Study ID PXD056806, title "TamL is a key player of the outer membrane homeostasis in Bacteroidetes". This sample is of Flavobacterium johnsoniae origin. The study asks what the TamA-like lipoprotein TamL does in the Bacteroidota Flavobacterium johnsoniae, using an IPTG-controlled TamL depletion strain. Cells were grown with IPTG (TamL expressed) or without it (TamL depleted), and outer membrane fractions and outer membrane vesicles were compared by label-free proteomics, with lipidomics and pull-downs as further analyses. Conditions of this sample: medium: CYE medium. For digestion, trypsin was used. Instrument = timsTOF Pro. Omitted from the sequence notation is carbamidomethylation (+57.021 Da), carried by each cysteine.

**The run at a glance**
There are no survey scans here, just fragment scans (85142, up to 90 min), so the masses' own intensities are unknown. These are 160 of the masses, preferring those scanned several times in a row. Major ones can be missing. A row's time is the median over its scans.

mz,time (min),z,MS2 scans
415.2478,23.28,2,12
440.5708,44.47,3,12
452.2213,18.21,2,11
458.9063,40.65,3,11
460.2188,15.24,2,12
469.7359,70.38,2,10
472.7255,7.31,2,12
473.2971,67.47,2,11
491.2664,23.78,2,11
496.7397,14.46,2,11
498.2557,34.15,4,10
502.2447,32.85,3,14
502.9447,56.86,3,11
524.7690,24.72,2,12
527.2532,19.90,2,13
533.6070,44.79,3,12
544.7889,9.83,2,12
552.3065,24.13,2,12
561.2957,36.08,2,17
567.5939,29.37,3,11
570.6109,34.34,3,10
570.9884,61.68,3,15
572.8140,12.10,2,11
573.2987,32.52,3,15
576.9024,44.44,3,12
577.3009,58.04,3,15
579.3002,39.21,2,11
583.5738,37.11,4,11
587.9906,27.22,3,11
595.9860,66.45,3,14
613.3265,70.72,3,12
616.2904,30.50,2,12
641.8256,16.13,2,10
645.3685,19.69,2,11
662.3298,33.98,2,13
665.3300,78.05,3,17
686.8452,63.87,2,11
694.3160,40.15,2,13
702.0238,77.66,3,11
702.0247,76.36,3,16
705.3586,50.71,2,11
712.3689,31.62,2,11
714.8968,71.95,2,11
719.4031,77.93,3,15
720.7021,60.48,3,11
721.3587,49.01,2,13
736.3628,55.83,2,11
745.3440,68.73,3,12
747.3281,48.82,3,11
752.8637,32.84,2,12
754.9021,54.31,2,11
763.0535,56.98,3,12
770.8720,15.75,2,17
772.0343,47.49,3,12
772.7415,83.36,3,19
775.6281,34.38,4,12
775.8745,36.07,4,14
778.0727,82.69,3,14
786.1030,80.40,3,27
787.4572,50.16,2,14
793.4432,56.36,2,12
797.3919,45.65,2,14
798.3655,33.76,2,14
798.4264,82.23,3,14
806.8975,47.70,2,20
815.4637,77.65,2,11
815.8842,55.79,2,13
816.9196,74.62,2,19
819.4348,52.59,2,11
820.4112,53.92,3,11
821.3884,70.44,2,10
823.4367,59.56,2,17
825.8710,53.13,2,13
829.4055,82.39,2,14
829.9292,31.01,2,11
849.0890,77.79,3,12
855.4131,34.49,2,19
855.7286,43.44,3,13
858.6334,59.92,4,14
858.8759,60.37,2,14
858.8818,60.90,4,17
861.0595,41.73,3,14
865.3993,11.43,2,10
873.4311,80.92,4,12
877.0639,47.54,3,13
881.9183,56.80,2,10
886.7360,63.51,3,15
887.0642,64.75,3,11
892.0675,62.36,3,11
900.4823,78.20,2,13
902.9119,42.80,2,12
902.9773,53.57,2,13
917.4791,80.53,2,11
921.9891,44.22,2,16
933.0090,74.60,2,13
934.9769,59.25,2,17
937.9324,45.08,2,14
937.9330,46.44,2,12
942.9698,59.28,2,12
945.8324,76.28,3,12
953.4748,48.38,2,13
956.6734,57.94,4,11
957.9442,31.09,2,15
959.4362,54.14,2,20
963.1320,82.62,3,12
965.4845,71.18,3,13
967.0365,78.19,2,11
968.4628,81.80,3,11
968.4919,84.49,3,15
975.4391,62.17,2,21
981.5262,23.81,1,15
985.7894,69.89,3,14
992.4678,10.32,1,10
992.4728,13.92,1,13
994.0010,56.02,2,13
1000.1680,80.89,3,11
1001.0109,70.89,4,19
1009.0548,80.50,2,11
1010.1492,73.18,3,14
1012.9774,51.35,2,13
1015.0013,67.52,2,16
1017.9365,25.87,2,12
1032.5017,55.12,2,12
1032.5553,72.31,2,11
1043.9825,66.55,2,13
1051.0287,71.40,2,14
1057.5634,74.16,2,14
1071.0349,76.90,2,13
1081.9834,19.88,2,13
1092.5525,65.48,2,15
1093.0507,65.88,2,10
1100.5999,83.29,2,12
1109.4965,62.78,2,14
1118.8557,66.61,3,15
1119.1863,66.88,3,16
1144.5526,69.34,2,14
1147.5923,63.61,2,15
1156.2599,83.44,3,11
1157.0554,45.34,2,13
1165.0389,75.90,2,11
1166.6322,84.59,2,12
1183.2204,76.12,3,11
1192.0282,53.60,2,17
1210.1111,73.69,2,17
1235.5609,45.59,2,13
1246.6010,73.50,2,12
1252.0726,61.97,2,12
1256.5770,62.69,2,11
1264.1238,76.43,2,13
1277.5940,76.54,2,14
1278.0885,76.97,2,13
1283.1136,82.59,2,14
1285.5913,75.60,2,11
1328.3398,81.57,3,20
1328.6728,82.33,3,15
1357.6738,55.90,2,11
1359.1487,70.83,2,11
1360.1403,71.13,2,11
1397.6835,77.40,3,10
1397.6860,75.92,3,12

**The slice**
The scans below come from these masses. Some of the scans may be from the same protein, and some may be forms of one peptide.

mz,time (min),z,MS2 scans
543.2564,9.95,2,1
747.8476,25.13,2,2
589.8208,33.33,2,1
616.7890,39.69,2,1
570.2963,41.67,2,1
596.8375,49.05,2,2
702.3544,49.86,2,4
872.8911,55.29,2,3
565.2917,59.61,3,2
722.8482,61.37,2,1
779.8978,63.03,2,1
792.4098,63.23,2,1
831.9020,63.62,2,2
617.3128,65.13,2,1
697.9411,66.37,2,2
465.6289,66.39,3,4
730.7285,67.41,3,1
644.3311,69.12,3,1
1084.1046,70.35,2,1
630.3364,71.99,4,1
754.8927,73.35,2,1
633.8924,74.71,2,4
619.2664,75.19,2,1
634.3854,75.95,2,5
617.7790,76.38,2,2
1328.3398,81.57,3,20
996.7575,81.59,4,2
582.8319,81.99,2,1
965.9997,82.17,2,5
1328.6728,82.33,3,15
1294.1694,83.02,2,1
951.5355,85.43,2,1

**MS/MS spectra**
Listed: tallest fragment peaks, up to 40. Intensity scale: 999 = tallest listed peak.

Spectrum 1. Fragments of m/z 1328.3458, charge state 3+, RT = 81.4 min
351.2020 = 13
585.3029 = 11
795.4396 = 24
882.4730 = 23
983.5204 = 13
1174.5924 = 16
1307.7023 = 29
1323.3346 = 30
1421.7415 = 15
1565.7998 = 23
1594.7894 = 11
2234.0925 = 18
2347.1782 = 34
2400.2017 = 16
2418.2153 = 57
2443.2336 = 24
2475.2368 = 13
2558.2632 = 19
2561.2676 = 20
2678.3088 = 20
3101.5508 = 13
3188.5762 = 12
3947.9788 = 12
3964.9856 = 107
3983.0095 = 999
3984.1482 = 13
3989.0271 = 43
What each peak is:
mz,ion
351.2020,y3 +GFK
585.3029,y5 +SF
795.4396,y7 +PL
882.4730,y8 +S
983.5204,y9 +T
1307.7023,y12 +PNL
1421.7415,y13 +N
1565.7998,y15 +GS
2443.2336,y23
2558.2632,y24 +D
2234.0925,b21
2347.1782,b22 +L
2418.2153,b23 +A
2475.2368,b24 +G
3101.5508,b30
3188.5762,b31 +S
1594.7894,b31++
2400.2017,b23-H2O
3983.0095,parent
Putative peptide: TTVTNFGLAHVANVDPFYNTALAGSNPNLTSPLSFGFK
Assignment confidence: 0.90
Also possible: nothing close
From: Uncharacterized protein (Fjoh_3442, A5FEB7)

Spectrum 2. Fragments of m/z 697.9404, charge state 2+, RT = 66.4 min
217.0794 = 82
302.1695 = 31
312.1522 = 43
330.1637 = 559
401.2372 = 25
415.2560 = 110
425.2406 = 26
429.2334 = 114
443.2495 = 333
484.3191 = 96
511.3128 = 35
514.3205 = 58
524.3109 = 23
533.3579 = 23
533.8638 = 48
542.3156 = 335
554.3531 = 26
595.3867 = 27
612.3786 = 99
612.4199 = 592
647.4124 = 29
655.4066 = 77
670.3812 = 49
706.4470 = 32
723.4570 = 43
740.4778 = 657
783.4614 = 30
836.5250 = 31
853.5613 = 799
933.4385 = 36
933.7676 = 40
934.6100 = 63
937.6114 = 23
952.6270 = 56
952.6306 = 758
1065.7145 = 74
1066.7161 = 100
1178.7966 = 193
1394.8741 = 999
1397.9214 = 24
What each peak is:
mz,ion
612.4199,y5
740.4778,y6 +Q
853.5613,y7 +I
952.6306,y8 +V
1065.7145,y9 +I
533.3579,y9++
1178.7966,y10 +L
647.4124,y11++ +D
217.0794,b2 +TD
330.1637,b3 +L
443.2495,b4 +I
542.3156,b5 +V
655.4066,b6 +I
783.4614,b7 +Q
595.3867,y5-NH3
723.4570,y6-NH3
836.5250,y7-NH3
312.1522,b3-H2O
425.2406,b4-H2O
524.3109,b5-H2O
302.1695,a3
415.2560,a4
514.3205,a5
1394.8741,parent
Putative peptide: TDLIVIQPLVRK
Assignment confidence: 0.99
Also possible: nothing close
From: Uncharacterized protein (Fjoh_3442, A5FEB7)

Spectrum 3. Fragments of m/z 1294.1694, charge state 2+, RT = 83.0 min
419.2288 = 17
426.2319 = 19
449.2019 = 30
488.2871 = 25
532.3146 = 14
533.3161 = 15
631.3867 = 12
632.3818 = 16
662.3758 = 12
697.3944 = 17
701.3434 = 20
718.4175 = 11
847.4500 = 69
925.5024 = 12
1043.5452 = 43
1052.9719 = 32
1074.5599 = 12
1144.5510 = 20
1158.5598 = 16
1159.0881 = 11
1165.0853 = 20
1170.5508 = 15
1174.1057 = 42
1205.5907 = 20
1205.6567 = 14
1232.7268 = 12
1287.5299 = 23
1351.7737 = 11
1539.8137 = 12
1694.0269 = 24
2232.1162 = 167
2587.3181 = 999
What each peak is:
mz,ion
419.2288,y4
532.3146,y5 +L
631.3867,y6 +V
718.4175,y7 +S
847.4500,y8 +E
1074.5599,y10 +QV
2232.1162,y20
Putative peptide: EILPELNNQSVFEQVESVLNTGK
Assignment confidence: 0.90
Also possible: nothing close
From: histidine kinase (Fjoh_4842, A5FAC0)

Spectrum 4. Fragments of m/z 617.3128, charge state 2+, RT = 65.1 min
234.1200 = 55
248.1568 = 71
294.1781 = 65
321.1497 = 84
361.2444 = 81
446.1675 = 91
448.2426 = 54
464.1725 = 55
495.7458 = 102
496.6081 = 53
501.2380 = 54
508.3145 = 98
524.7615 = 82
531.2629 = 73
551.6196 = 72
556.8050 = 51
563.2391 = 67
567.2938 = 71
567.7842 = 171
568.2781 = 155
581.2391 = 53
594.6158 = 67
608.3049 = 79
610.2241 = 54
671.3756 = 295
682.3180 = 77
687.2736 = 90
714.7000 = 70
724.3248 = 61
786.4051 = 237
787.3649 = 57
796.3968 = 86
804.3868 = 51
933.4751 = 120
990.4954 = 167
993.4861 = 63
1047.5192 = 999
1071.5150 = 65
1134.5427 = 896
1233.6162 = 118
What each peak is:
mz,ion
248.1568,y2 +TK
361.2444,y3 +I
508.3145,y4 +F
671.3756,y5 +Y
786.4051,y6 +D
933.4751,y7 +F
990.4954,y8 +G
495.7458,y8++
1047.5192,y9 +G
1134.5427,y10 +S
567.7842,y10++
563.2391,b6
608.3049,parent-H2O++
1233.6162,parent
Putative peptide: VSGGFDYFITK
Assignment confidence: 0.99
Also possible: nothing close
From: Uncharacterized protein (Fjoh_3442, A5FEB7)

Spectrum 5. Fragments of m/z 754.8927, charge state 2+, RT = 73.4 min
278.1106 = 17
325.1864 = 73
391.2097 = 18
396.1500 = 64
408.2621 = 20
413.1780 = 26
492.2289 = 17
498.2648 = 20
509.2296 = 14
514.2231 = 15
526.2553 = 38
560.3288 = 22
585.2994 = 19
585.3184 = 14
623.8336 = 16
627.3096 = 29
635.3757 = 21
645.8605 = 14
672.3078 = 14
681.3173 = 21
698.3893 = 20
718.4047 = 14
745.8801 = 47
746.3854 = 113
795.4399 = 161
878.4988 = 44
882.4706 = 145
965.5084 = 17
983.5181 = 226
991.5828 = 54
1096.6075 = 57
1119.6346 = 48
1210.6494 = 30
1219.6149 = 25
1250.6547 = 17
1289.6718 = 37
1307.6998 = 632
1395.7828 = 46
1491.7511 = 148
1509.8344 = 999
Compared with scan 1, the neutral mass is about 2474.24 Da lighter. Recurring here: that scan's y5, y7, y8, y9 and y12. Shifted by that mass: scan 1's b30 to 627.3096 (b6 here).
What each peak is:
mz,ion
498.2648,y4
585.2994,y5 +S
698.3893,y6 +L
795.4399,y7 +P
882.4706,y8 +S
983.5181,y9 +T
1096.6075,y10 +L
1210.6494,y11 +N
1307.6998,y12 +P
413.1780,b4
526.2553,b5 +L
627.3096,b6 +T
965.5084,y9-H2O
396.1500,b4-NH3
509.2296,b5-NH3
745.8801,parent-H2O++
746.3854,parent-NH3++
325.1864,internal PNL
Putative peptide: SNPNLTSPLSFGFK
Assignment confidence: 0.99
Also possible: nothing close
From: Uncharacterized protein (Fjoh_3442, A5FEB7)

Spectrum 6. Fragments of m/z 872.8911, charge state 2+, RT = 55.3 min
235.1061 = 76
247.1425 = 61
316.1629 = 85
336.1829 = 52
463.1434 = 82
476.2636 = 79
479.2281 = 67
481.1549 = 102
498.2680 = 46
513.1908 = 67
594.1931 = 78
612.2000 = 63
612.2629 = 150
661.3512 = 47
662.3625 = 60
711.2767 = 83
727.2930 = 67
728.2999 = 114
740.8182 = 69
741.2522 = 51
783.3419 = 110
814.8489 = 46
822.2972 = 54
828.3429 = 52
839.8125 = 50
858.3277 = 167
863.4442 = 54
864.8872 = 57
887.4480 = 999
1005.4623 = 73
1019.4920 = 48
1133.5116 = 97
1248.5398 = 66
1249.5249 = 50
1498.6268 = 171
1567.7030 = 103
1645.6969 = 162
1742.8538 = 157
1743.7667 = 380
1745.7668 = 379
What each peak is:
mz,ion
476.2636,y4
661.3512,y6 +GQ
887.4480,y8 +PE
1133.5116,y10 +DM
1248.5398,y11 +D
1498.6268,y13 +SY
1645.6969,y14 +F
247.1425,b2 +VF
612.2629,b5 +SYD
727.2930,b6 +D
858.3277,b7 +M
740.8182,y13-H2O++
814.8489,y14-NH3++
316.1629,b3-H2O
479.2281,b4-H2O
235.1061,internal FS
481.1549,internal SYDD
Putative peptide: VFSYDDMPEGQTDLK
Assignment confidence: 0.99
Also possible: nothing close
From: Glucosylceramidase (SAMN05444388_101367, A0A1M5GEC4)

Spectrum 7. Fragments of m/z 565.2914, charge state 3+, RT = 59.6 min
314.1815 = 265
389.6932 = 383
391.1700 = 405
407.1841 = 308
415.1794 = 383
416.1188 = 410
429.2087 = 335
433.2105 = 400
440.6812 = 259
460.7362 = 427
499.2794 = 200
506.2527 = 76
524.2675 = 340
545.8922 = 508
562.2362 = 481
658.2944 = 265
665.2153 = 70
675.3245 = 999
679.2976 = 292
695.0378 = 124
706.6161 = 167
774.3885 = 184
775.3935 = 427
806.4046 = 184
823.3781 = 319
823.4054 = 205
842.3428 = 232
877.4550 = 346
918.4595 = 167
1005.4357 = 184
What each peak is:
mz,ion
562.2362,y5
675.3245,y6 +L
774.3885,y7 +V
524.2675,b4
823.4054,b7 +LGE
460.7362,b8++ +P
429.2087,y4-H2O
658.2944,y6-NH3
407.1841,b3-H2O
506.2527,b4-H2O
415.1794,internal LDAD
Putative peptide: WHTVLGEPVLDADNK
Assignment confidence: 0.90
Also possible: nothing close
From: histidine kinase (Fjoh_4842, A5FAC0)

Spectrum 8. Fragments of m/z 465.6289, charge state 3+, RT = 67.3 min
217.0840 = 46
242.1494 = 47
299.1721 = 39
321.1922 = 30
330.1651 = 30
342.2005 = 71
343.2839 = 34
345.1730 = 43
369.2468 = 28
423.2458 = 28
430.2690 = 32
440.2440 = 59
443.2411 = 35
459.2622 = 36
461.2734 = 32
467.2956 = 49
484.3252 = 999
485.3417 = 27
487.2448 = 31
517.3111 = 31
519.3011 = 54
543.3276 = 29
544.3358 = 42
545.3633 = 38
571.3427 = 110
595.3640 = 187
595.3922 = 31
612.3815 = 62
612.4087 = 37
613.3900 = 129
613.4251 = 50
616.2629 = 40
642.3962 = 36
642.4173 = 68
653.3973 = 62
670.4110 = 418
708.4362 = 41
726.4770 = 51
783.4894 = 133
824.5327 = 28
What each peak is:
mz,ion
484.3252,y4
612.3815,y5 +Q
824.5327,y7 +VI
345.1730,b3 +KTD
571.3427,b5 +LI
670.4110,b6 +V
783.4894,b7 +I
467.2956,y4-NH3
708.4362,y6-NH3
440.2440,b4-H2O
642.4173,a6
242.1494,internal IQ
330.1651,internal TDL
342.2005,internal DLI
Putative peptide: KTDLIVIQPLVR
Assignment confidence: 0.90
Also possible: nothing close
From: Uncharacterized protein (Fjoh_3442, A5FEB7)

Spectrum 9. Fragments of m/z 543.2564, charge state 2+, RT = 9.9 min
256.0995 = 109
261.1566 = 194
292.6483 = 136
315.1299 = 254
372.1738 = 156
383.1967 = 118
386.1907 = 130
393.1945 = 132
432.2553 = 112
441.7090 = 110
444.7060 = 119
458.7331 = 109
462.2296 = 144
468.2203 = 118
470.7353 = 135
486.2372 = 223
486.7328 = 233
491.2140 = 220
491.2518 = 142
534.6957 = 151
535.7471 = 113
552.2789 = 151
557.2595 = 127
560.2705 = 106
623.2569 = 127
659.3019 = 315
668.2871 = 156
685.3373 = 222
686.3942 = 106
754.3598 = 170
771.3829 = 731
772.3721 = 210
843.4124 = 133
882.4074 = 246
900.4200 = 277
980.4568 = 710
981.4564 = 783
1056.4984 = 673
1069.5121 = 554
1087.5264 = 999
What each peak is:
mz,ion
261.1566,y2 +NK
771.3829,y6
386.1907,y6++
900.4200,y7 +E
486.2372,y8++ +A
315.1299,b3 +NAE
557.2595,b5 +LE
754.3598,y6-NH3
882.4074,y7-H2O
441.7090,y7-H2O++
Putative peptide: NAELEHMNK
Assignment confidence: 0.99
Also possible: nothing close
From: histidine kinase (Fjoh_4842, A5FAC0)

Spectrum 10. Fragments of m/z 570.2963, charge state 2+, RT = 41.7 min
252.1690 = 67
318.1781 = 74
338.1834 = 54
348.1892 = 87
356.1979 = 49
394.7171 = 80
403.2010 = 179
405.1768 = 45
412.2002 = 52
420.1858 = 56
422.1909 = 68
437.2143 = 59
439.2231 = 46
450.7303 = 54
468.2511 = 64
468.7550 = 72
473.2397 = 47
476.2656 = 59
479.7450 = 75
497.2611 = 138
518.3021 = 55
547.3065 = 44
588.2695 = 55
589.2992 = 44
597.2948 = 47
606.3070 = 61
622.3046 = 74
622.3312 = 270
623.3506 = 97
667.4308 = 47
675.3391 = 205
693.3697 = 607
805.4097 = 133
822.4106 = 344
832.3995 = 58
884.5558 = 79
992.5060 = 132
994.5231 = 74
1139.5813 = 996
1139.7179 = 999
What each peak is:
mz,ion
693.3697,y5
822.4106,y6 +E
468.2511,y7++ +I
992.5060,y8 +G
318.1781,b3 +FGI
338.1834,y5-H2O++
403.2010,y6-NH3++
1139.5813,parent
468.7550,y7++ iso1
Putative peptide: FGIENFREK
Assignment confidence: 0.99
Also possible: nothing close
From: Glycosyl transferase family 1 domain-containing protein (BKM63_02955, A0A1J7CU65)

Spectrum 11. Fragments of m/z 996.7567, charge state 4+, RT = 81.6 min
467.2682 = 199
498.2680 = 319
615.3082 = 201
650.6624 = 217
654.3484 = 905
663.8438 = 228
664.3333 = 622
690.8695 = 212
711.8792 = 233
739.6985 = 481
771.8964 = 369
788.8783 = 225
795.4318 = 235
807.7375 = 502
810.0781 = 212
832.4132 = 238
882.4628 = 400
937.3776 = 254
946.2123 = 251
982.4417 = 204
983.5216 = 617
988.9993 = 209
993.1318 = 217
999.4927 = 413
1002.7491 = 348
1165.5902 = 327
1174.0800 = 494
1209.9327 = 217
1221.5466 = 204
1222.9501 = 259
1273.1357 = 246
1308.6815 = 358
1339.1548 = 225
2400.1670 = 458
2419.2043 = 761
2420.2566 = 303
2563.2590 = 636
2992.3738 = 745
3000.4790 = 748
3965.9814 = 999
What each peak is:
mz,ion
498.2680,y4
795.4318,y7 +PLS
882.4628,y8 +S
983.5216,y9 +T
654.3484,y12++ +PNL
664.3333,b6
663.8438,b13++
1174.0800,b22++
3000.4790,b29
1308.6815,b13-H2O
1165.5902,b22-NH3++
2400.1670,b23-H2O
1273.1357,b25-NH3++
Putative peptide: TTVTNFGLAHVANVDPFYNTALAGSNPNLTSPLSFGFK isolated at M+1
Assignment confidence: 0.50
Also possible: nothing close
From: Uncharacterized protein (Fjoh_3442, A5FEB7), if the peptide is right

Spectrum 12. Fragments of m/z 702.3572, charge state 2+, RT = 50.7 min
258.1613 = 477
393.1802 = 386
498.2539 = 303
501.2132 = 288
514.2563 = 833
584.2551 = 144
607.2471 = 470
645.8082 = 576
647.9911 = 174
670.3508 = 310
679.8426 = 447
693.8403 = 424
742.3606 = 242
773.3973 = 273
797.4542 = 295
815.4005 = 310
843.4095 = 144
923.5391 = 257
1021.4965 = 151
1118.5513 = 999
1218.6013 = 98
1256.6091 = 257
What each peak is:
mz,ion
514.2563,y4
742.3606,y6 +DI
843.4095,y7 +T
1118.5513,y10 +GAF
258.1613,a2
693.8403,parent-NH3++
Putative peptide: WVGAFTDIHTEK
Assignment confidence: 0.90
Also possible: nothing close
From: histidine kinase (Fjoh_4842, A5FAC0)

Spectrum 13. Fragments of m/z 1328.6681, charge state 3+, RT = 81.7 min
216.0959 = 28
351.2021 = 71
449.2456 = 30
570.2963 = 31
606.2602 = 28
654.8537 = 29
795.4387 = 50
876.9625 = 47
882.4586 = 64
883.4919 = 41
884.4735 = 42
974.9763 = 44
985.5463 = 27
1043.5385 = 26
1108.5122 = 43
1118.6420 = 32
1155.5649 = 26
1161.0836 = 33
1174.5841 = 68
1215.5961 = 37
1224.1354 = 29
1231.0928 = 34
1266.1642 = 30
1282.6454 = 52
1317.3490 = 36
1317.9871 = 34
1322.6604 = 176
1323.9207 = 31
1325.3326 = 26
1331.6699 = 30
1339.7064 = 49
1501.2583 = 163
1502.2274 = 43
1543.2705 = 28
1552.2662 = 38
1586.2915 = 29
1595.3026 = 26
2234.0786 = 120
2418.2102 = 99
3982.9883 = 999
What each peak is:
mz,ion
351.2021,y3 +GFK
795.4387,y7
974.9763,b18++
1174.5841,b22++
1501.2583,b29++
1543.2705,b30-NH3++
1586.2915,b31-H2O++
1322.6604,parent-H2O+++
216.0959,internal AGS
Putative peptide: TTVTNFGLAHVAN[+0.9840]VDPFYNTALAGSNPNLTSPLSFGFK
Assignment confidence: 0.20
Also possible: TTVTN[+0.9840]FGLAHVANVDPFYNTALAGSNPNLTSPLSFGFK - 0.15; TTVTNFGLAHVANVDPFYNTALAGSNPN[+0.9840]LTSPLSFGFK - 0.10
The peaks do not settle the modification site.
From: Uncharacterized protein (Fjoh_3442, A5FEB7), if the peptide is right

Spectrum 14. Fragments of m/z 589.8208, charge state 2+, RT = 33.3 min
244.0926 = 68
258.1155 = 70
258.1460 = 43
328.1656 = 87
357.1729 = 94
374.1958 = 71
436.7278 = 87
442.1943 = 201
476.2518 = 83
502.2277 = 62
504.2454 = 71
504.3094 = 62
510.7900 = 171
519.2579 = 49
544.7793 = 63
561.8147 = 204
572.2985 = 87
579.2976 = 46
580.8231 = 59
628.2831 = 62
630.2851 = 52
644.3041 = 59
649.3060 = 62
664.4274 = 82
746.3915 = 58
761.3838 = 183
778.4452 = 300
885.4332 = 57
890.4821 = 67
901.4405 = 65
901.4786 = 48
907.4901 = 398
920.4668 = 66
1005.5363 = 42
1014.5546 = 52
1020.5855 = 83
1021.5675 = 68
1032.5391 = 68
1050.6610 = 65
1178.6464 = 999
What each peak is:
mz,ion
778.4452,y6
907.4901,y7 +E
510.7900,y8++ +L
1032.5391,b9
644.3041,b6-H2O
901.4405,b8-H2O
580.8231,parent-H2O++
1178.6464,parent
504.2454,internal LENF
519.2579,internal ENFK
Putative peptide: GTLENFKEIK
Assignment confidence: 0.90
Also possible: nothing close
From: DNA repair protein RecO (recO, A5FM31)

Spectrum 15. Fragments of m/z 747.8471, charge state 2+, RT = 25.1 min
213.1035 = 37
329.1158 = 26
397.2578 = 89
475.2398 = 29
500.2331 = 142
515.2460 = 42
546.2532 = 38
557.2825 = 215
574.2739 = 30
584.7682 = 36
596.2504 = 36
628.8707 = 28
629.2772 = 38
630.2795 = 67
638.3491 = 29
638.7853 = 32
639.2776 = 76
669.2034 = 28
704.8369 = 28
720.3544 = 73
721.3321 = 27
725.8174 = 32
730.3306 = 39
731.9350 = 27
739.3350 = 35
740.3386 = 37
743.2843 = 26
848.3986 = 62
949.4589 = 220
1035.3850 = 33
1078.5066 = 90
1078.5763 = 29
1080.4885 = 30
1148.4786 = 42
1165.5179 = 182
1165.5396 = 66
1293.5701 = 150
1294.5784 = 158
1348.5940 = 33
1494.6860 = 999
What each peak is:
mz,ion
397.2578,y3 +HIK
557.2825,y4 +C
720.3544,y5 +Y
949.4589,y7 +TQ
475.2398,y7++
1078.5066,y8 +E
1165.5396,y9 +S
1294.5784,y10 +E
1348.5940,b11
574.2739,y9-H2O++
638.7853,y10-H2O++
639.2776,y10-NH3++
629.2772,b6-H2O
739.3350,parent-NH3++
Putative peptide: SLESETQYCHIK
Assignment confidence: 0.99
Also possible: nothing close
From: histidine kinase (Fjoh_4842, A5FAC0)

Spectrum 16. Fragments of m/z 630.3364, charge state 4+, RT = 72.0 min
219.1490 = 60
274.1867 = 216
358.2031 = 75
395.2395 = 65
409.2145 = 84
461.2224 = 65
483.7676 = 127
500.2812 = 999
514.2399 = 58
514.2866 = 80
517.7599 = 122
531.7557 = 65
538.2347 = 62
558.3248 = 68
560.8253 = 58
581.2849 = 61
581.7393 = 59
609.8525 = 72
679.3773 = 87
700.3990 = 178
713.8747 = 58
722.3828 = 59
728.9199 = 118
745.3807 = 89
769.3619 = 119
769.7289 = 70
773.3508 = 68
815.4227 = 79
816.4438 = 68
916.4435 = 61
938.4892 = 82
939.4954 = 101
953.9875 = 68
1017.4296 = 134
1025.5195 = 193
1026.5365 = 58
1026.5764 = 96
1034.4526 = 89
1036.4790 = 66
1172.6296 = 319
What each peak is:
mz,ion
274.1867,y2 +VR
500.2812,y4 +PE
700.3990,y6 +SL
815.4227,y7 +D
1172.6296,y10 +PLF
679.3773,y12++ +GK
728.9199,y13++ +V
531.7557,b9++
581.2849,b10++ +V
722.3828,b13++ +GKP
Putative peptide: LVDKEENSFVGKPLFDSLPEVR
Assignment confidence: 0.90
Also possible: nothing close
From: histidine kinase (Fjoh_4842, A5FAC0)

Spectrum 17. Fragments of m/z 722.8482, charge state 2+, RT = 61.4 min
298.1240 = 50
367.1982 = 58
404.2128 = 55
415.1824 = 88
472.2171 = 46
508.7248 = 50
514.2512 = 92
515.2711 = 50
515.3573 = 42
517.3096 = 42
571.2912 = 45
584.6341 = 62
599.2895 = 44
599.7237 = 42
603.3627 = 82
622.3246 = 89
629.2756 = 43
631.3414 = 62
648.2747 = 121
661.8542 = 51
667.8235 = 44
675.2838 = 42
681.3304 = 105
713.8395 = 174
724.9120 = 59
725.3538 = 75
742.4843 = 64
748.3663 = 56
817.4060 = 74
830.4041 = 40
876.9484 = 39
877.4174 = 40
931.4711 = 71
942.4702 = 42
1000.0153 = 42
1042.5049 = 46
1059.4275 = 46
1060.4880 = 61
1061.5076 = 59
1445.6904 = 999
What each peak is:
mz,ion
404.2128,y4
631.3414,y6 +NI
817.4060,y7 +W
931.4711,y8 +N
1060.4880,y9 +E
514.2512,b5
1042.5049,y9-H2O
571.2912,y10-H2O++
367.1982,b4-H2O
713.8395,parent-H2O++
Putative peptide: DGIVENWNIGAEK
Assignment confidence: 0.90
Also possible: nothing close
From: histidine kinase (Fjoh_4842, A5FAC0)

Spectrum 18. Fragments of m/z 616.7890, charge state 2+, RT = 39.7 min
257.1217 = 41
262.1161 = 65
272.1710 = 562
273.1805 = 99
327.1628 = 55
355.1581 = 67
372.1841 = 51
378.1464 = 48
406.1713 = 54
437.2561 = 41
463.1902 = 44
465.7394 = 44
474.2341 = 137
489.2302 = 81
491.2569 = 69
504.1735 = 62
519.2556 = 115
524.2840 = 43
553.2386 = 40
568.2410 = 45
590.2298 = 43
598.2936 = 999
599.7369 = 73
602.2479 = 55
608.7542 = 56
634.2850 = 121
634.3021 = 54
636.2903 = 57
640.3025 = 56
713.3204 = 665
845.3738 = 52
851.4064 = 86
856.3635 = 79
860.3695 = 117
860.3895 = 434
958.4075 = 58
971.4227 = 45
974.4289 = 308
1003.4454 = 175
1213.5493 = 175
What each peak is: no ion series assigned
Putative peptide: none found
A peptide near this m/z would explain some peaks: SGINFDPNDPR (2+, m/z 616.29): y2 272.1710, b5 519.2556, y5 598.2936, b6 634.2850, y6 713.3204, b8 845.3738, y7 860.3895, y8 974.4289

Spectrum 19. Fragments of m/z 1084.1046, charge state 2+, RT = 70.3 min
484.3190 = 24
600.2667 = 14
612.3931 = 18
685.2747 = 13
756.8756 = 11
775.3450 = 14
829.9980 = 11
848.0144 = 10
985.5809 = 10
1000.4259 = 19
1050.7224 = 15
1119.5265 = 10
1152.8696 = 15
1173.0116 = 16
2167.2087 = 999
What each peak is:
mz,ion
484.3190,y4
612.3931,y5 +Q
1050.7224,y9
848.0144,y16++
685.2747,b8-NH3
2167.2087,parent
Putative peptide: AESNAGTAAKTDLIVIQPLVR
Assignment confidence: 0.60
Also possible: nothing close
From: Uncharacterized protein (Fjoh_3442, A5FEB7), if the peptide is right

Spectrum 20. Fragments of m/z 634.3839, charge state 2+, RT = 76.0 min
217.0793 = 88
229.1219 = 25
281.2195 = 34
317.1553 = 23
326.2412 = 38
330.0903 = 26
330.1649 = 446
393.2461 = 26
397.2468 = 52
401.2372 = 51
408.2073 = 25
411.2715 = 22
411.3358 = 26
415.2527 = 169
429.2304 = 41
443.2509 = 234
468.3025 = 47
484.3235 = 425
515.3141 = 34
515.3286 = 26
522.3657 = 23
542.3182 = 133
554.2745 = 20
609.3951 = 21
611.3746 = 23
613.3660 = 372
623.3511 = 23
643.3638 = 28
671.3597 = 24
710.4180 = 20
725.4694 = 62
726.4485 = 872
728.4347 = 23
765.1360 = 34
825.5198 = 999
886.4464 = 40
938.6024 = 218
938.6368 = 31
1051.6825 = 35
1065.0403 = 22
Relative to scan 2, the neutral mass is about 127.11 Da lighter. Shared peaks include that scan's b2, b3, b4 and b5. Shifted by that mass: that scan's y6 to 613.3660 (y5 here), y7 to 726.4485 (y6 here), y8 to 825.5198 (y7 here), y9 to 938.6024 (y8 here), y10 to 1051.6825 (y9 here).
What each peak is:
mz,ion
484.3235,y4
613.3660,y5 +Q[+0.9840]
726.4485,y6 +I
825.5198,y7 +V
938.6024,y8 +I
1051.6825,y9 +L
217.0793,b2 +TD
330.1649,b3 +L
443.2509,b4 +I
542.3182,b5 +V
415.2527,a4
326.2412,internal LIV
Putative peptide: TDLIVIQ[+0.9840]PLVR
Assignment confidence: 0.99
Also possible: nothing close
From: Uncharacterized protein (Fjoh_3442, A5FEB7)

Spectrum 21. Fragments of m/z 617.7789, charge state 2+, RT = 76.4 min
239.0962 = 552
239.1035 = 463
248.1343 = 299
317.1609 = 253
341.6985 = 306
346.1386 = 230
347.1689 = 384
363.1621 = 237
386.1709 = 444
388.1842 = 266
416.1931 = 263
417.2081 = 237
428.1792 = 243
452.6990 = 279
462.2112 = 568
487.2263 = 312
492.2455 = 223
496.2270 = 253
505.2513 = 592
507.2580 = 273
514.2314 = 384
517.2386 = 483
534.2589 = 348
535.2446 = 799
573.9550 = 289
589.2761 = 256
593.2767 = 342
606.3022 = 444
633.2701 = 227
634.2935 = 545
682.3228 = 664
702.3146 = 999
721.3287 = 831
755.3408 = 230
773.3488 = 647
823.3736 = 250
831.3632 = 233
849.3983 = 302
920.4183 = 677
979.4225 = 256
What each peak is:
mz,ion
239.1035,y2 +GY
386.1709,y3 +F
514.2314,y4 +Q
702.3146,y6 +TS
773.3488,y7 +A
920.4183,y8 +F
462.2112,b4
634.2935,b6 +AT
721.3287,b7 +S
849.3983,b8 +Q
755.3408,y7-H2O
831.3632,b8-H2O
979.4225,b9-NH3
606.3022,a6
388.1842,internal ATSQ
Putative peptide: GAWFATSQFGY
Assignment confidence: 0.99
Also possible: nothing close
From: Uncharacterized protein (Fjoh_3442, A5FEB7)

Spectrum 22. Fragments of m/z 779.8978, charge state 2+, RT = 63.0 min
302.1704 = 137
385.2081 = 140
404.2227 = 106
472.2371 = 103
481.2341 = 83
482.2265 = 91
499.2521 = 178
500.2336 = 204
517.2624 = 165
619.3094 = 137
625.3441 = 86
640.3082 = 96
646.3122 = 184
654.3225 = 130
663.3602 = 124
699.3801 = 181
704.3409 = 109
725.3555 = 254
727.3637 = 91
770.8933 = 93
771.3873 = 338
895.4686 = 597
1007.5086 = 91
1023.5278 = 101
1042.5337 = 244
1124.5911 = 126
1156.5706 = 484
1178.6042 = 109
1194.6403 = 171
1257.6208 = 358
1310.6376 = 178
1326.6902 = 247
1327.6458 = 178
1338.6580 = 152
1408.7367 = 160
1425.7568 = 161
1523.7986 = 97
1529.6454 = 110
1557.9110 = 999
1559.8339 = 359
What each peak is:
mz,ion
654.3225,y6
725.3555,y7 +A
895.4686,y9 +GL
1156.5706,y11 +NF
1257.6208,y12 +T
302.1704,b3 +TTV
517.2624,b5 +TN
1042.5337,b10
1326.6902,b13 +VAN
1425.7568,b14 +V
1338.6580,y13-H2O
385.2081,b4-H2O
499.2521,b5-H2O
500.2336,b5-NH3
646.3122,b6-H2O
1124.5911,b11-NH3
1194.6403,b12-H2O
1408.7367,b14-NH3
770.8933,parent-H2O++
771.3873,parent-NH3++
Putative peptide: TTVTNFGLAHVANVD
Assignment confidence: 0.99
Also possible: nothing close
From: Uncharacterized protein (Fjoh_3442, A5FEB7)

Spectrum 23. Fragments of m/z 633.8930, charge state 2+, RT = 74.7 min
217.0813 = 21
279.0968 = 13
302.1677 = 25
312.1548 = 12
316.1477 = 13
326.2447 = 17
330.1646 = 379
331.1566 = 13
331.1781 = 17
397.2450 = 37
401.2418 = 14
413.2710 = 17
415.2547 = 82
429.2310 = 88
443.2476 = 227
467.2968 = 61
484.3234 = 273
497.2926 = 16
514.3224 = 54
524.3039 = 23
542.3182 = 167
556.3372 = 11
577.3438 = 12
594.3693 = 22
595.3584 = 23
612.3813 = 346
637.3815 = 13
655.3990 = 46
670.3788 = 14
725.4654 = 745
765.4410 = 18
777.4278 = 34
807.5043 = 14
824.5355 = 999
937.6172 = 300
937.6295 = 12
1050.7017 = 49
Compared with scan 20, the neutral mass is about 0.98 Da lighter. Recurring here: scan 20's b2, b3, b4, b5 and y4. Shifted by that mass: scan 20's y5 to 612.3813, y6 to 725.4654, y7 to 824.5355, y8 to 937.6172, y9 to 1050.7017.
What each peak is:
mz,ion
484.3234,y4
612.3813,y5 +Q
725.4654,y6 +I
824.5355,y7 +V
937.6172,y8 +I
1050.7017,y9 +L
217.0813,b2 +TD
330.1646,b3 +L
443.2476,b4 +I
542.3182,b5 +V
655.3990,b6 +I
467.2968,y4-NH3
595.3584,y5-NH3
807.5043,y7-NH3
312.1548,b3-H2O
524.3039,b5-H2O
302.1677,a3
415.2547,a4
514.3224,a5
326.2447,internal LIV
Putative peptide: TDLIVIQPLVR
Assignment confidence: 0.99
Also possible: nothing close
From: Uncharacterized protein (Fjoh_3442, A5FEB7)

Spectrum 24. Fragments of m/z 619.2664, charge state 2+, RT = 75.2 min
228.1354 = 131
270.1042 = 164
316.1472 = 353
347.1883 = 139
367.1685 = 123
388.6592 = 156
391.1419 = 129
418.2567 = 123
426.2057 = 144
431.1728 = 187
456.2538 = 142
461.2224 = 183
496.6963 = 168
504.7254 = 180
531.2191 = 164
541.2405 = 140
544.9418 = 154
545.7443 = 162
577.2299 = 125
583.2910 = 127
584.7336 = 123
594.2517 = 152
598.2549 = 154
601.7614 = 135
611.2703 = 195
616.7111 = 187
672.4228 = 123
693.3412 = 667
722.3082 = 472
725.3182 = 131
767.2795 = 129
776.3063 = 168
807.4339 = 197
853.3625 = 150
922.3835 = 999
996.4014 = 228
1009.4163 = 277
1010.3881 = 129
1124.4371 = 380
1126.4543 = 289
What each peak is:
mz,ion
1124.4371,y10
776.3063,b7
316.1472,y3-NH3
Putative peptide: IGDDM[+15.9949]DIEEGK
Assignment confidence: 0.55
Also possible: nothing close
From: Enamine deaminase RidA, house cleaning of reactive enamine intermediates, YjgF/YER057c/UK114 family (BKM63_04535, A0A1J7BXZ0), if the peptide is right

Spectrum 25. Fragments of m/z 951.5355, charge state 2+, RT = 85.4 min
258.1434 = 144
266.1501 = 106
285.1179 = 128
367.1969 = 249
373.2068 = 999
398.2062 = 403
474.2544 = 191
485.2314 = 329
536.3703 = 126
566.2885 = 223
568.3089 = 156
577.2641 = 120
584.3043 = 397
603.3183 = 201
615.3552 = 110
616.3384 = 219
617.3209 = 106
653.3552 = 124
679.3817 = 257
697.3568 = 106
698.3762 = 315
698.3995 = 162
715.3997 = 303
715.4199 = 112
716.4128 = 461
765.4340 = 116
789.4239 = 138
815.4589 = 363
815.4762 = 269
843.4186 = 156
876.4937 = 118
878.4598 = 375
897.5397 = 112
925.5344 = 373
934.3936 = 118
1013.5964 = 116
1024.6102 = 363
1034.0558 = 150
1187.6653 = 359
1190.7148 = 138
What each peak is:
mz,ion
373.2068,y4
474.2544,y5 +T
878.4598,y9
1187.6653,y12 +PIV
715.3997,b7
925.5344,b9 +PI
1024.6102,b10 +V
258.1434,y3-H2O
285.1179,b3-H2O
398.2062,b4-H2O
485.2314,b5-H2O
584.3043,b6-H2O
698.3762,b7-NH3
897.5397,a9
Putative peptide: NTSLSVLPIVGTFVTPSVA
Assignment confidence: 0.90
Also possible: nothing close
From: Uncharacterized protein (Fjoh_3442, A5FEB7)

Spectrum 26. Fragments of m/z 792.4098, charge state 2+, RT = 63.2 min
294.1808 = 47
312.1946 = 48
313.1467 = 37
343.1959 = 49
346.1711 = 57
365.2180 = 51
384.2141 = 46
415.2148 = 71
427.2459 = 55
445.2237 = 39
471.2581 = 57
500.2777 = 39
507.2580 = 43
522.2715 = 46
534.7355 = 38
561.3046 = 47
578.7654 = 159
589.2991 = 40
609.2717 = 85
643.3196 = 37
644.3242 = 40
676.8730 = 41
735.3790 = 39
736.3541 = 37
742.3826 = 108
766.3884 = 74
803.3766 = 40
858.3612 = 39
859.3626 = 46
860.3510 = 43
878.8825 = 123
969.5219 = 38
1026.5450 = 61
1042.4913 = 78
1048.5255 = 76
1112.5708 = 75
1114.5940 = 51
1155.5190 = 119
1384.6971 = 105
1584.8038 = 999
What each peak is:
mz,ion
294.1808,y2 +FK
365.2180,y3 +A
742.3826,y6 +YN[+0.9840]V
969.5219,y8 +NL
1026.5450,y9 +G
471.2581,b5
Putative peptide: IGSNVSGNLYN[+0.9840]VAFK
Assignment confidence: 0.70
Also possible: nothing close
From: Glucosylceramidase (SAMN05444388_101367, A0A1M5GEC4), if the peptide is right

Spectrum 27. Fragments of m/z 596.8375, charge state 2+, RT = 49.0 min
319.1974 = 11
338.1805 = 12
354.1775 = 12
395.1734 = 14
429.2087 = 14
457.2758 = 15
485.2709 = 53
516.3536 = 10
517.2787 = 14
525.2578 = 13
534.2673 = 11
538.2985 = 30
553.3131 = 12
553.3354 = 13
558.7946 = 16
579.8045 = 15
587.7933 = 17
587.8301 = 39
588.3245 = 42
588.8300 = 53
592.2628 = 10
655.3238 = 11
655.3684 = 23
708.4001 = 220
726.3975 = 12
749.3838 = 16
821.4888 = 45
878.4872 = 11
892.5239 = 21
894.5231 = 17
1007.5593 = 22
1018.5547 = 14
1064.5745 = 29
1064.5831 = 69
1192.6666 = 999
What each peak is:
mz,ion
538.2985,y4
708.4001,y6 +GL
821.4888,y7 +I
892.5239,y8 +A
1007.5593,y9 +D
1064.5745,y10 +G
485.2709,b5
655.3684,b7 +GL
1018.5547,b10 +SYL
354.1775,b4-H2O
525.2578,b6-NH3
457.2758,a5
587.8301,parent-H2O++
588.3245,parent-NH3++
1192.6666,parent
588.8300,parent-NH3++ iso1
Putative peptide: KGDAIGLSYLR
Assignment confidence: 0.99
Also possible: nothing close
From: Glucosylceramidase (SAMN05444388_101367, A0A1M5GEC4)

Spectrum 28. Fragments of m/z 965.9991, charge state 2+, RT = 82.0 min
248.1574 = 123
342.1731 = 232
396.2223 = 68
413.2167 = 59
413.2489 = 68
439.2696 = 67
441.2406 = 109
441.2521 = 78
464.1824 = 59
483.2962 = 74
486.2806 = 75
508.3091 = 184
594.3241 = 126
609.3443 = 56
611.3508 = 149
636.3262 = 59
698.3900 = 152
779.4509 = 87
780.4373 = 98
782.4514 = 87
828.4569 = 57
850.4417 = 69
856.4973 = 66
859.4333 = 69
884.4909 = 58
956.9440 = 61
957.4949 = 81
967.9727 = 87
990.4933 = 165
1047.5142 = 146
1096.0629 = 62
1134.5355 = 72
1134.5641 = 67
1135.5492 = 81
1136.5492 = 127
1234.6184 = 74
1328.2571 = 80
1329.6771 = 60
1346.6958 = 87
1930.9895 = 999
Against scan 4, this peptide measures about 697.37 Da heavier. The peaks in common include that scan's y2, y4, y8, y9 and y10.
What each peak is:
mz,ion
248.1574,y2 +TK
508.3091,y4 +FI
990.4933,y8
1047.5142,y9 +G
1134.5355,y10 +S
859.4333,y16++
342.1731,b3 +VNQ
441.2406,b4 +V
611.3508,b6 +GL
698.3900,b7 +S
884.4909,b9 +VS
850.4417,y16-H2O++
594.3241,b6-NH3
779.4509,b8-H2O
780.4373,b8-NH3
413.2489,a4
957.4949,parent-NH3++
Putative peptide: VNQVGLSVSGGFDYFITK
Assignment confidence: 0.99
Also possible: nothing close
From: Uncharacterized protein (Fjoh_3442, A5FEB7)

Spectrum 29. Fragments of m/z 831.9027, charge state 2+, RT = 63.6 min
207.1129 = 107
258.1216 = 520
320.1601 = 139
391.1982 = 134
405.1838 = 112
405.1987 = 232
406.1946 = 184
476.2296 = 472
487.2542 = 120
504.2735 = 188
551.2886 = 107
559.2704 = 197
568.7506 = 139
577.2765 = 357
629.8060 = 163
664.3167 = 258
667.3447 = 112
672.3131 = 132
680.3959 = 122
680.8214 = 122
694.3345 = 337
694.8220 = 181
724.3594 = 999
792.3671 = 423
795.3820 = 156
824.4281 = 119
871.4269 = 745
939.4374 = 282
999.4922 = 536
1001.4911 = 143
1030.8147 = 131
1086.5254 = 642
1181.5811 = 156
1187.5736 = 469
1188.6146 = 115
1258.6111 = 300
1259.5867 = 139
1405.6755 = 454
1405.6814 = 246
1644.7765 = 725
What each peak is:
mz,ion
504.2735,y4
667.3447,y5 +Y
724.3594,y6 +G
871.4269,y7 +F
999.4922,y8 +Q
1086.5254,y9 +S
1187.5736,y10 +T
1258.6111,y11 +A
629.8060,y11++
1405.6755,y12 +F
258.1216,b2 +AW
405.1987,b3 +F
476.2296,b4 +A
577.2765,b5 +T
664.3167,b6 +S
792.3671,b7 +Q
939.4374,b8 +F
487.2542,y4-NH3
694.3345,y12-H2O++
694.8220,y12-NH3++
559.2704,b5-H2O
320.1601,internal FAT
Putative peptide: AWFATSQFGYQQTK
Assignment confidence: 0.99
Also possible: nothing close
From: Uncharacterized protein (Fjoh_3442, A5FEB7)

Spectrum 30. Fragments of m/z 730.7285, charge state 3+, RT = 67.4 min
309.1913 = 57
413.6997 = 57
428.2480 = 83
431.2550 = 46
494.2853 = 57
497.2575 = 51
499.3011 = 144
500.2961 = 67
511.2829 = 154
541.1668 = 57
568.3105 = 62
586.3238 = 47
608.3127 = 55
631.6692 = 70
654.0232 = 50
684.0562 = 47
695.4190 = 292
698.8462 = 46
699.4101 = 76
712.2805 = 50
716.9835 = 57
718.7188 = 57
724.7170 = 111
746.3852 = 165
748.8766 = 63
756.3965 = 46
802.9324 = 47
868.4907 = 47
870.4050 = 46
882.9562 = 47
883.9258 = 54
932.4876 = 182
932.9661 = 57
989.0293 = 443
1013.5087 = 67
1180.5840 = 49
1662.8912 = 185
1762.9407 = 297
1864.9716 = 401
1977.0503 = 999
What each peak is:
mz,ion
499.3011,y4
695.4190,y6 +PV
746.3852,y13++
802.9324,y14++ +I
1762.9407,y16 +TG
932.4876,y17++ +T
1977.0503,y18 +L
989.0293,y18++
428.2480,b4
586.3238,b6 +TG
699.4101,b7 +I
698.8462,b13++
309.1913,b3-H2O
511.2829,b5-H2O
568.3105,b6-H2O
724.7170,parent-H2O+++
Putative peptide: NVLTTGIPYHGNEVPVPLNR
Assignment confidence: 0.90
Also possible: nothing close
From: histidine kinase (Fjoh_4842, A5FAC0)

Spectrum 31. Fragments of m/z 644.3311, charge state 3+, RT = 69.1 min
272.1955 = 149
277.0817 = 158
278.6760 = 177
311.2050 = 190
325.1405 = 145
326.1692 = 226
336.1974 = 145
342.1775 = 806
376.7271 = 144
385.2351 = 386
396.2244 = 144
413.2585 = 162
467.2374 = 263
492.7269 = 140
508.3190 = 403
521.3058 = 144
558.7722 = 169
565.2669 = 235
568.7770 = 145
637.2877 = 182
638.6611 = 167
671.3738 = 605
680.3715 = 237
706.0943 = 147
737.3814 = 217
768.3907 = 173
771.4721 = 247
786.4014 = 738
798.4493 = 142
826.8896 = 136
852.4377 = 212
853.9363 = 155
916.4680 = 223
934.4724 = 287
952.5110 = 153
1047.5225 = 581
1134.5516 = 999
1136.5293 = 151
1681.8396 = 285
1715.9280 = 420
The same neutral mass as scan 28, at another charge, but 13 min earlier. Shared peaks include that scan's b3, y4, y9 and y10.
What each peak is:
mz,ion
508.3190,y4
671.3738,y5 +Y
336.1974,y5++
786.4014,y6 +D
467.2374,y7++ +F
1047.5225,y9 +GG
1134.5516,y10 +S
916.4680,y17++
342.1775,b3 +VNQ
768.3907,y6-H2O
558.7722,y10-H2O++
680.3715,b7-H2O
638.6611,parent-NH3+++
Putative peptide: VNQVGLSVSGGFDYFITK
Assignment confidence: 0.90
Also possible: nothing close
From: Uncharacterized protein (Fjoh_3442, A5FEB7)

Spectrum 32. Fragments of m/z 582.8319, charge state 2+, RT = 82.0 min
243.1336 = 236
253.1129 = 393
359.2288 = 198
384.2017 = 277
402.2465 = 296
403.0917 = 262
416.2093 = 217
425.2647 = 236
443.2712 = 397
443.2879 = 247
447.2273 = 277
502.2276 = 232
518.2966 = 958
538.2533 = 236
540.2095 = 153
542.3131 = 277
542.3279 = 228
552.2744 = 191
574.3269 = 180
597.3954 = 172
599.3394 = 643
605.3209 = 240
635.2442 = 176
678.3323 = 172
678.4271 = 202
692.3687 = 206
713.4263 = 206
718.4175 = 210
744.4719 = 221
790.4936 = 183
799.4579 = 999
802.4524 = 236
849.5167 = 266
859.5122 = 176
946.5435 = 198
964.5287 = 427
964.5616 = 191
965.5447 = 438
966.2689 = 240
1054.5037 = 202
What each peak is:
mz,ion
849.5167,y7
425.2647,y7++
964.5287,y8 +D
542.3131,b5
799.4579,b7 +KE
605.3209,y5-H2O
718.4175,y6-H2O
574.3269,parent-NH3++
518.2966,internal KEIF
Putative peptide: SLDILKEIFS
Assignment confidence: 0.90
Also possible: nothing close
From: DNA repair protein RecO (recO, A5FM31)

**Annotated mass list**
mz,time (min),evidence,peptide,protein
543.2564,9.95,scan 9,NAELEHMNK,histidine kinase (A5FAC0)
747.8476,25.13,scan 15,SLESETQYCHIK,histidine kinase (A5FAC0)
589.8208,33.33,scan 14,GTLENFKEIK,recO
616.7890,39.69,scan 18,unlabelled,-
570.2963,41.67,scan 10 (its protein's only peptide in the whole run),FGIENFREK,Glycosyl transferase family 1 domain-containing protein (A0A1J7CU65) (rests on one peptide)
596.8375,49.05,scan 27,KGDAIGLSYLR,Glucosylceramidase (A0A1M5GEC4)
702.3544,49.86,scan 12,WVGAFTDIHTEK,histidine kinase (A5FAC0)
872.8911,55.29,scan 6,VFSYDDMPEGQTDLK,Glucosylceramidase (A0A1M5GEC4)
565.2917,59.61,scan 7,WHTVLGEPVLDADNK,histidine kinase (A5FAC0)
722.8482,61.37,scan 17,DGIVENWNIGAEK,histidine kinase (A5FAC0)
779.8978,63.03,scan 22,TTVTNFGLAHVANVD,Uncharacterized protein (A5FEB7)
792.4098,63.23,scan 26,IGSNVSGNLYN[+0.9840]VAFK (uncertain),"Glucosylceramidase (A0A1M5GEC4), if the peptide is right"
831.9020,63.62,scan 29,AWFATSQFGYQQTK,Uncharacterized protein (A5FEB7)
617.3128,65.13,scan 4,VSGGFDYFITK,Uncharacterized protein (A5FEB7)
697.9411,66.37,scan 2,TDLIVIQPLVRK,Uncharacterized protein (A5FEB7)
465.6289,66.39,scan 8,KTDLIVIQPLVR,Uncharacterized protein (A5FEB7)
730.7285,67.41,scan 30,NVLTTGIPYHGNEVPVPLNR,histidine kinase (A5FAC0)
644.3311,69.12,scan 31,VNQVGLSVSGGFDYFITK,Uncharacterized protein (A5FEB7)
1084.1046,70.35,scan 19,AESNAGTAAKTDLIVIQPLVR (uncertain),"Uncharacterized protein (A5FEB7), if the peptide is right"
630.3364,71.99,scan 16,LVDKEENSFVGKPLFDSLPEVR,histidine kinase (A5FAC0)
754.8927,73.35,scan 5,SNPNLTSPLSFGFK,Uncharacterized protein (A5FEB7)
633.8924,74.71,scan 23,TDLIVIQPLVR,Uncharacterized protein (A5FEB7)
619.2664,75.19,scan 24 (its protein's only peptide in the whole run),IGDDM[+15.9949]DIEEGK (uncertain),"Enamine deaminase RidA, house cleaning of reactive enamine intermediates, YjgF/YER057c/UK114 family (A0A1J7BXZ0), if the peptide is right (rests on one peptide)"
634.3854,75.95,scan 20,TDLIVIQ[+0.9840]PLVR,Uncharacterized protein (A5FEB7)
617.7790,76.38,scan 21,GAWFATSQFGY,Uncharacterized protein (A5FEB7)
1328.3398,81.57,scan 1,TTVTNFGLAHVANVDPFYNTALAGSNPNLTSPLSFGFK,Uncharacterized protein (A5FEB7)
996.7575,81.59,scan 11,TTVTNFGLAHVANVDPFYNTALAGSNPNLTSPLSFGFK isolated at M+1 (uncertain),"Uncharacterized protein (A5FEB7), if the peptide is right"
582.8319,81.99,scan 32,SLDILKEIFS,recO
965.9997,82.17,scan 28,VNQVGLSVSGGFDYFITK,Uncharacterized protein (A5FEB7)
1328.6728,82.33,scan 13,TTVTNFGLAHVAN[+0.9840]VDPFYNTALAGSNPNLTSPLSFGFK (only a guess),"Uncharacterized protein (A5FEB7), if the peptide is right"
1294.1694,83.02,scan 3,EILPELNNQSVFEQVESVLNTGK,histidine kinase (A5FAC0)
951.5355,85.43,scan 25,NTSLSVLPIVGTFVTPSVA,Uncharacterized protein (A5FEB7)

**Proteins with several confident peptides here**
- Scans 1, 2, 4, 5, 8, 20, 21, 22, 23, 25, 28, 29 and 31: 11 peptides of Uncharacterized protein (Fjoh_3442, A5FEB7). These scans cover residues 28-42, 48-66, 87-99, 129-146 and 172-209 of its 212 residues. Scans 11, 13 and 19 may belong here too.
- Scans 3, 7, 9, 12, 15, 16, 17 and 30: 8 peptides of histidine kinase (Fjoh_4842, A5FAC0). These scans cover residues 349-371, 465-486, 495-514, 905-919, 923-934, 983-995, 1097-1105 and 1259-1270 of its 1339 residues.
- Scans 6 and 27: 2 peptides of Glucosylceramidase (SAMN05444388_101367, A0A1M5GEC4). These scans cover residues 99-109 and 121-135 of its 461 residues. Scan 26 may belong here too.
- Scans 14 and 32: 2 peptides of DNA repair protein RecO (recO, A5FM31). These scans cover residues 68-77 and 228-237 of its 237 residues.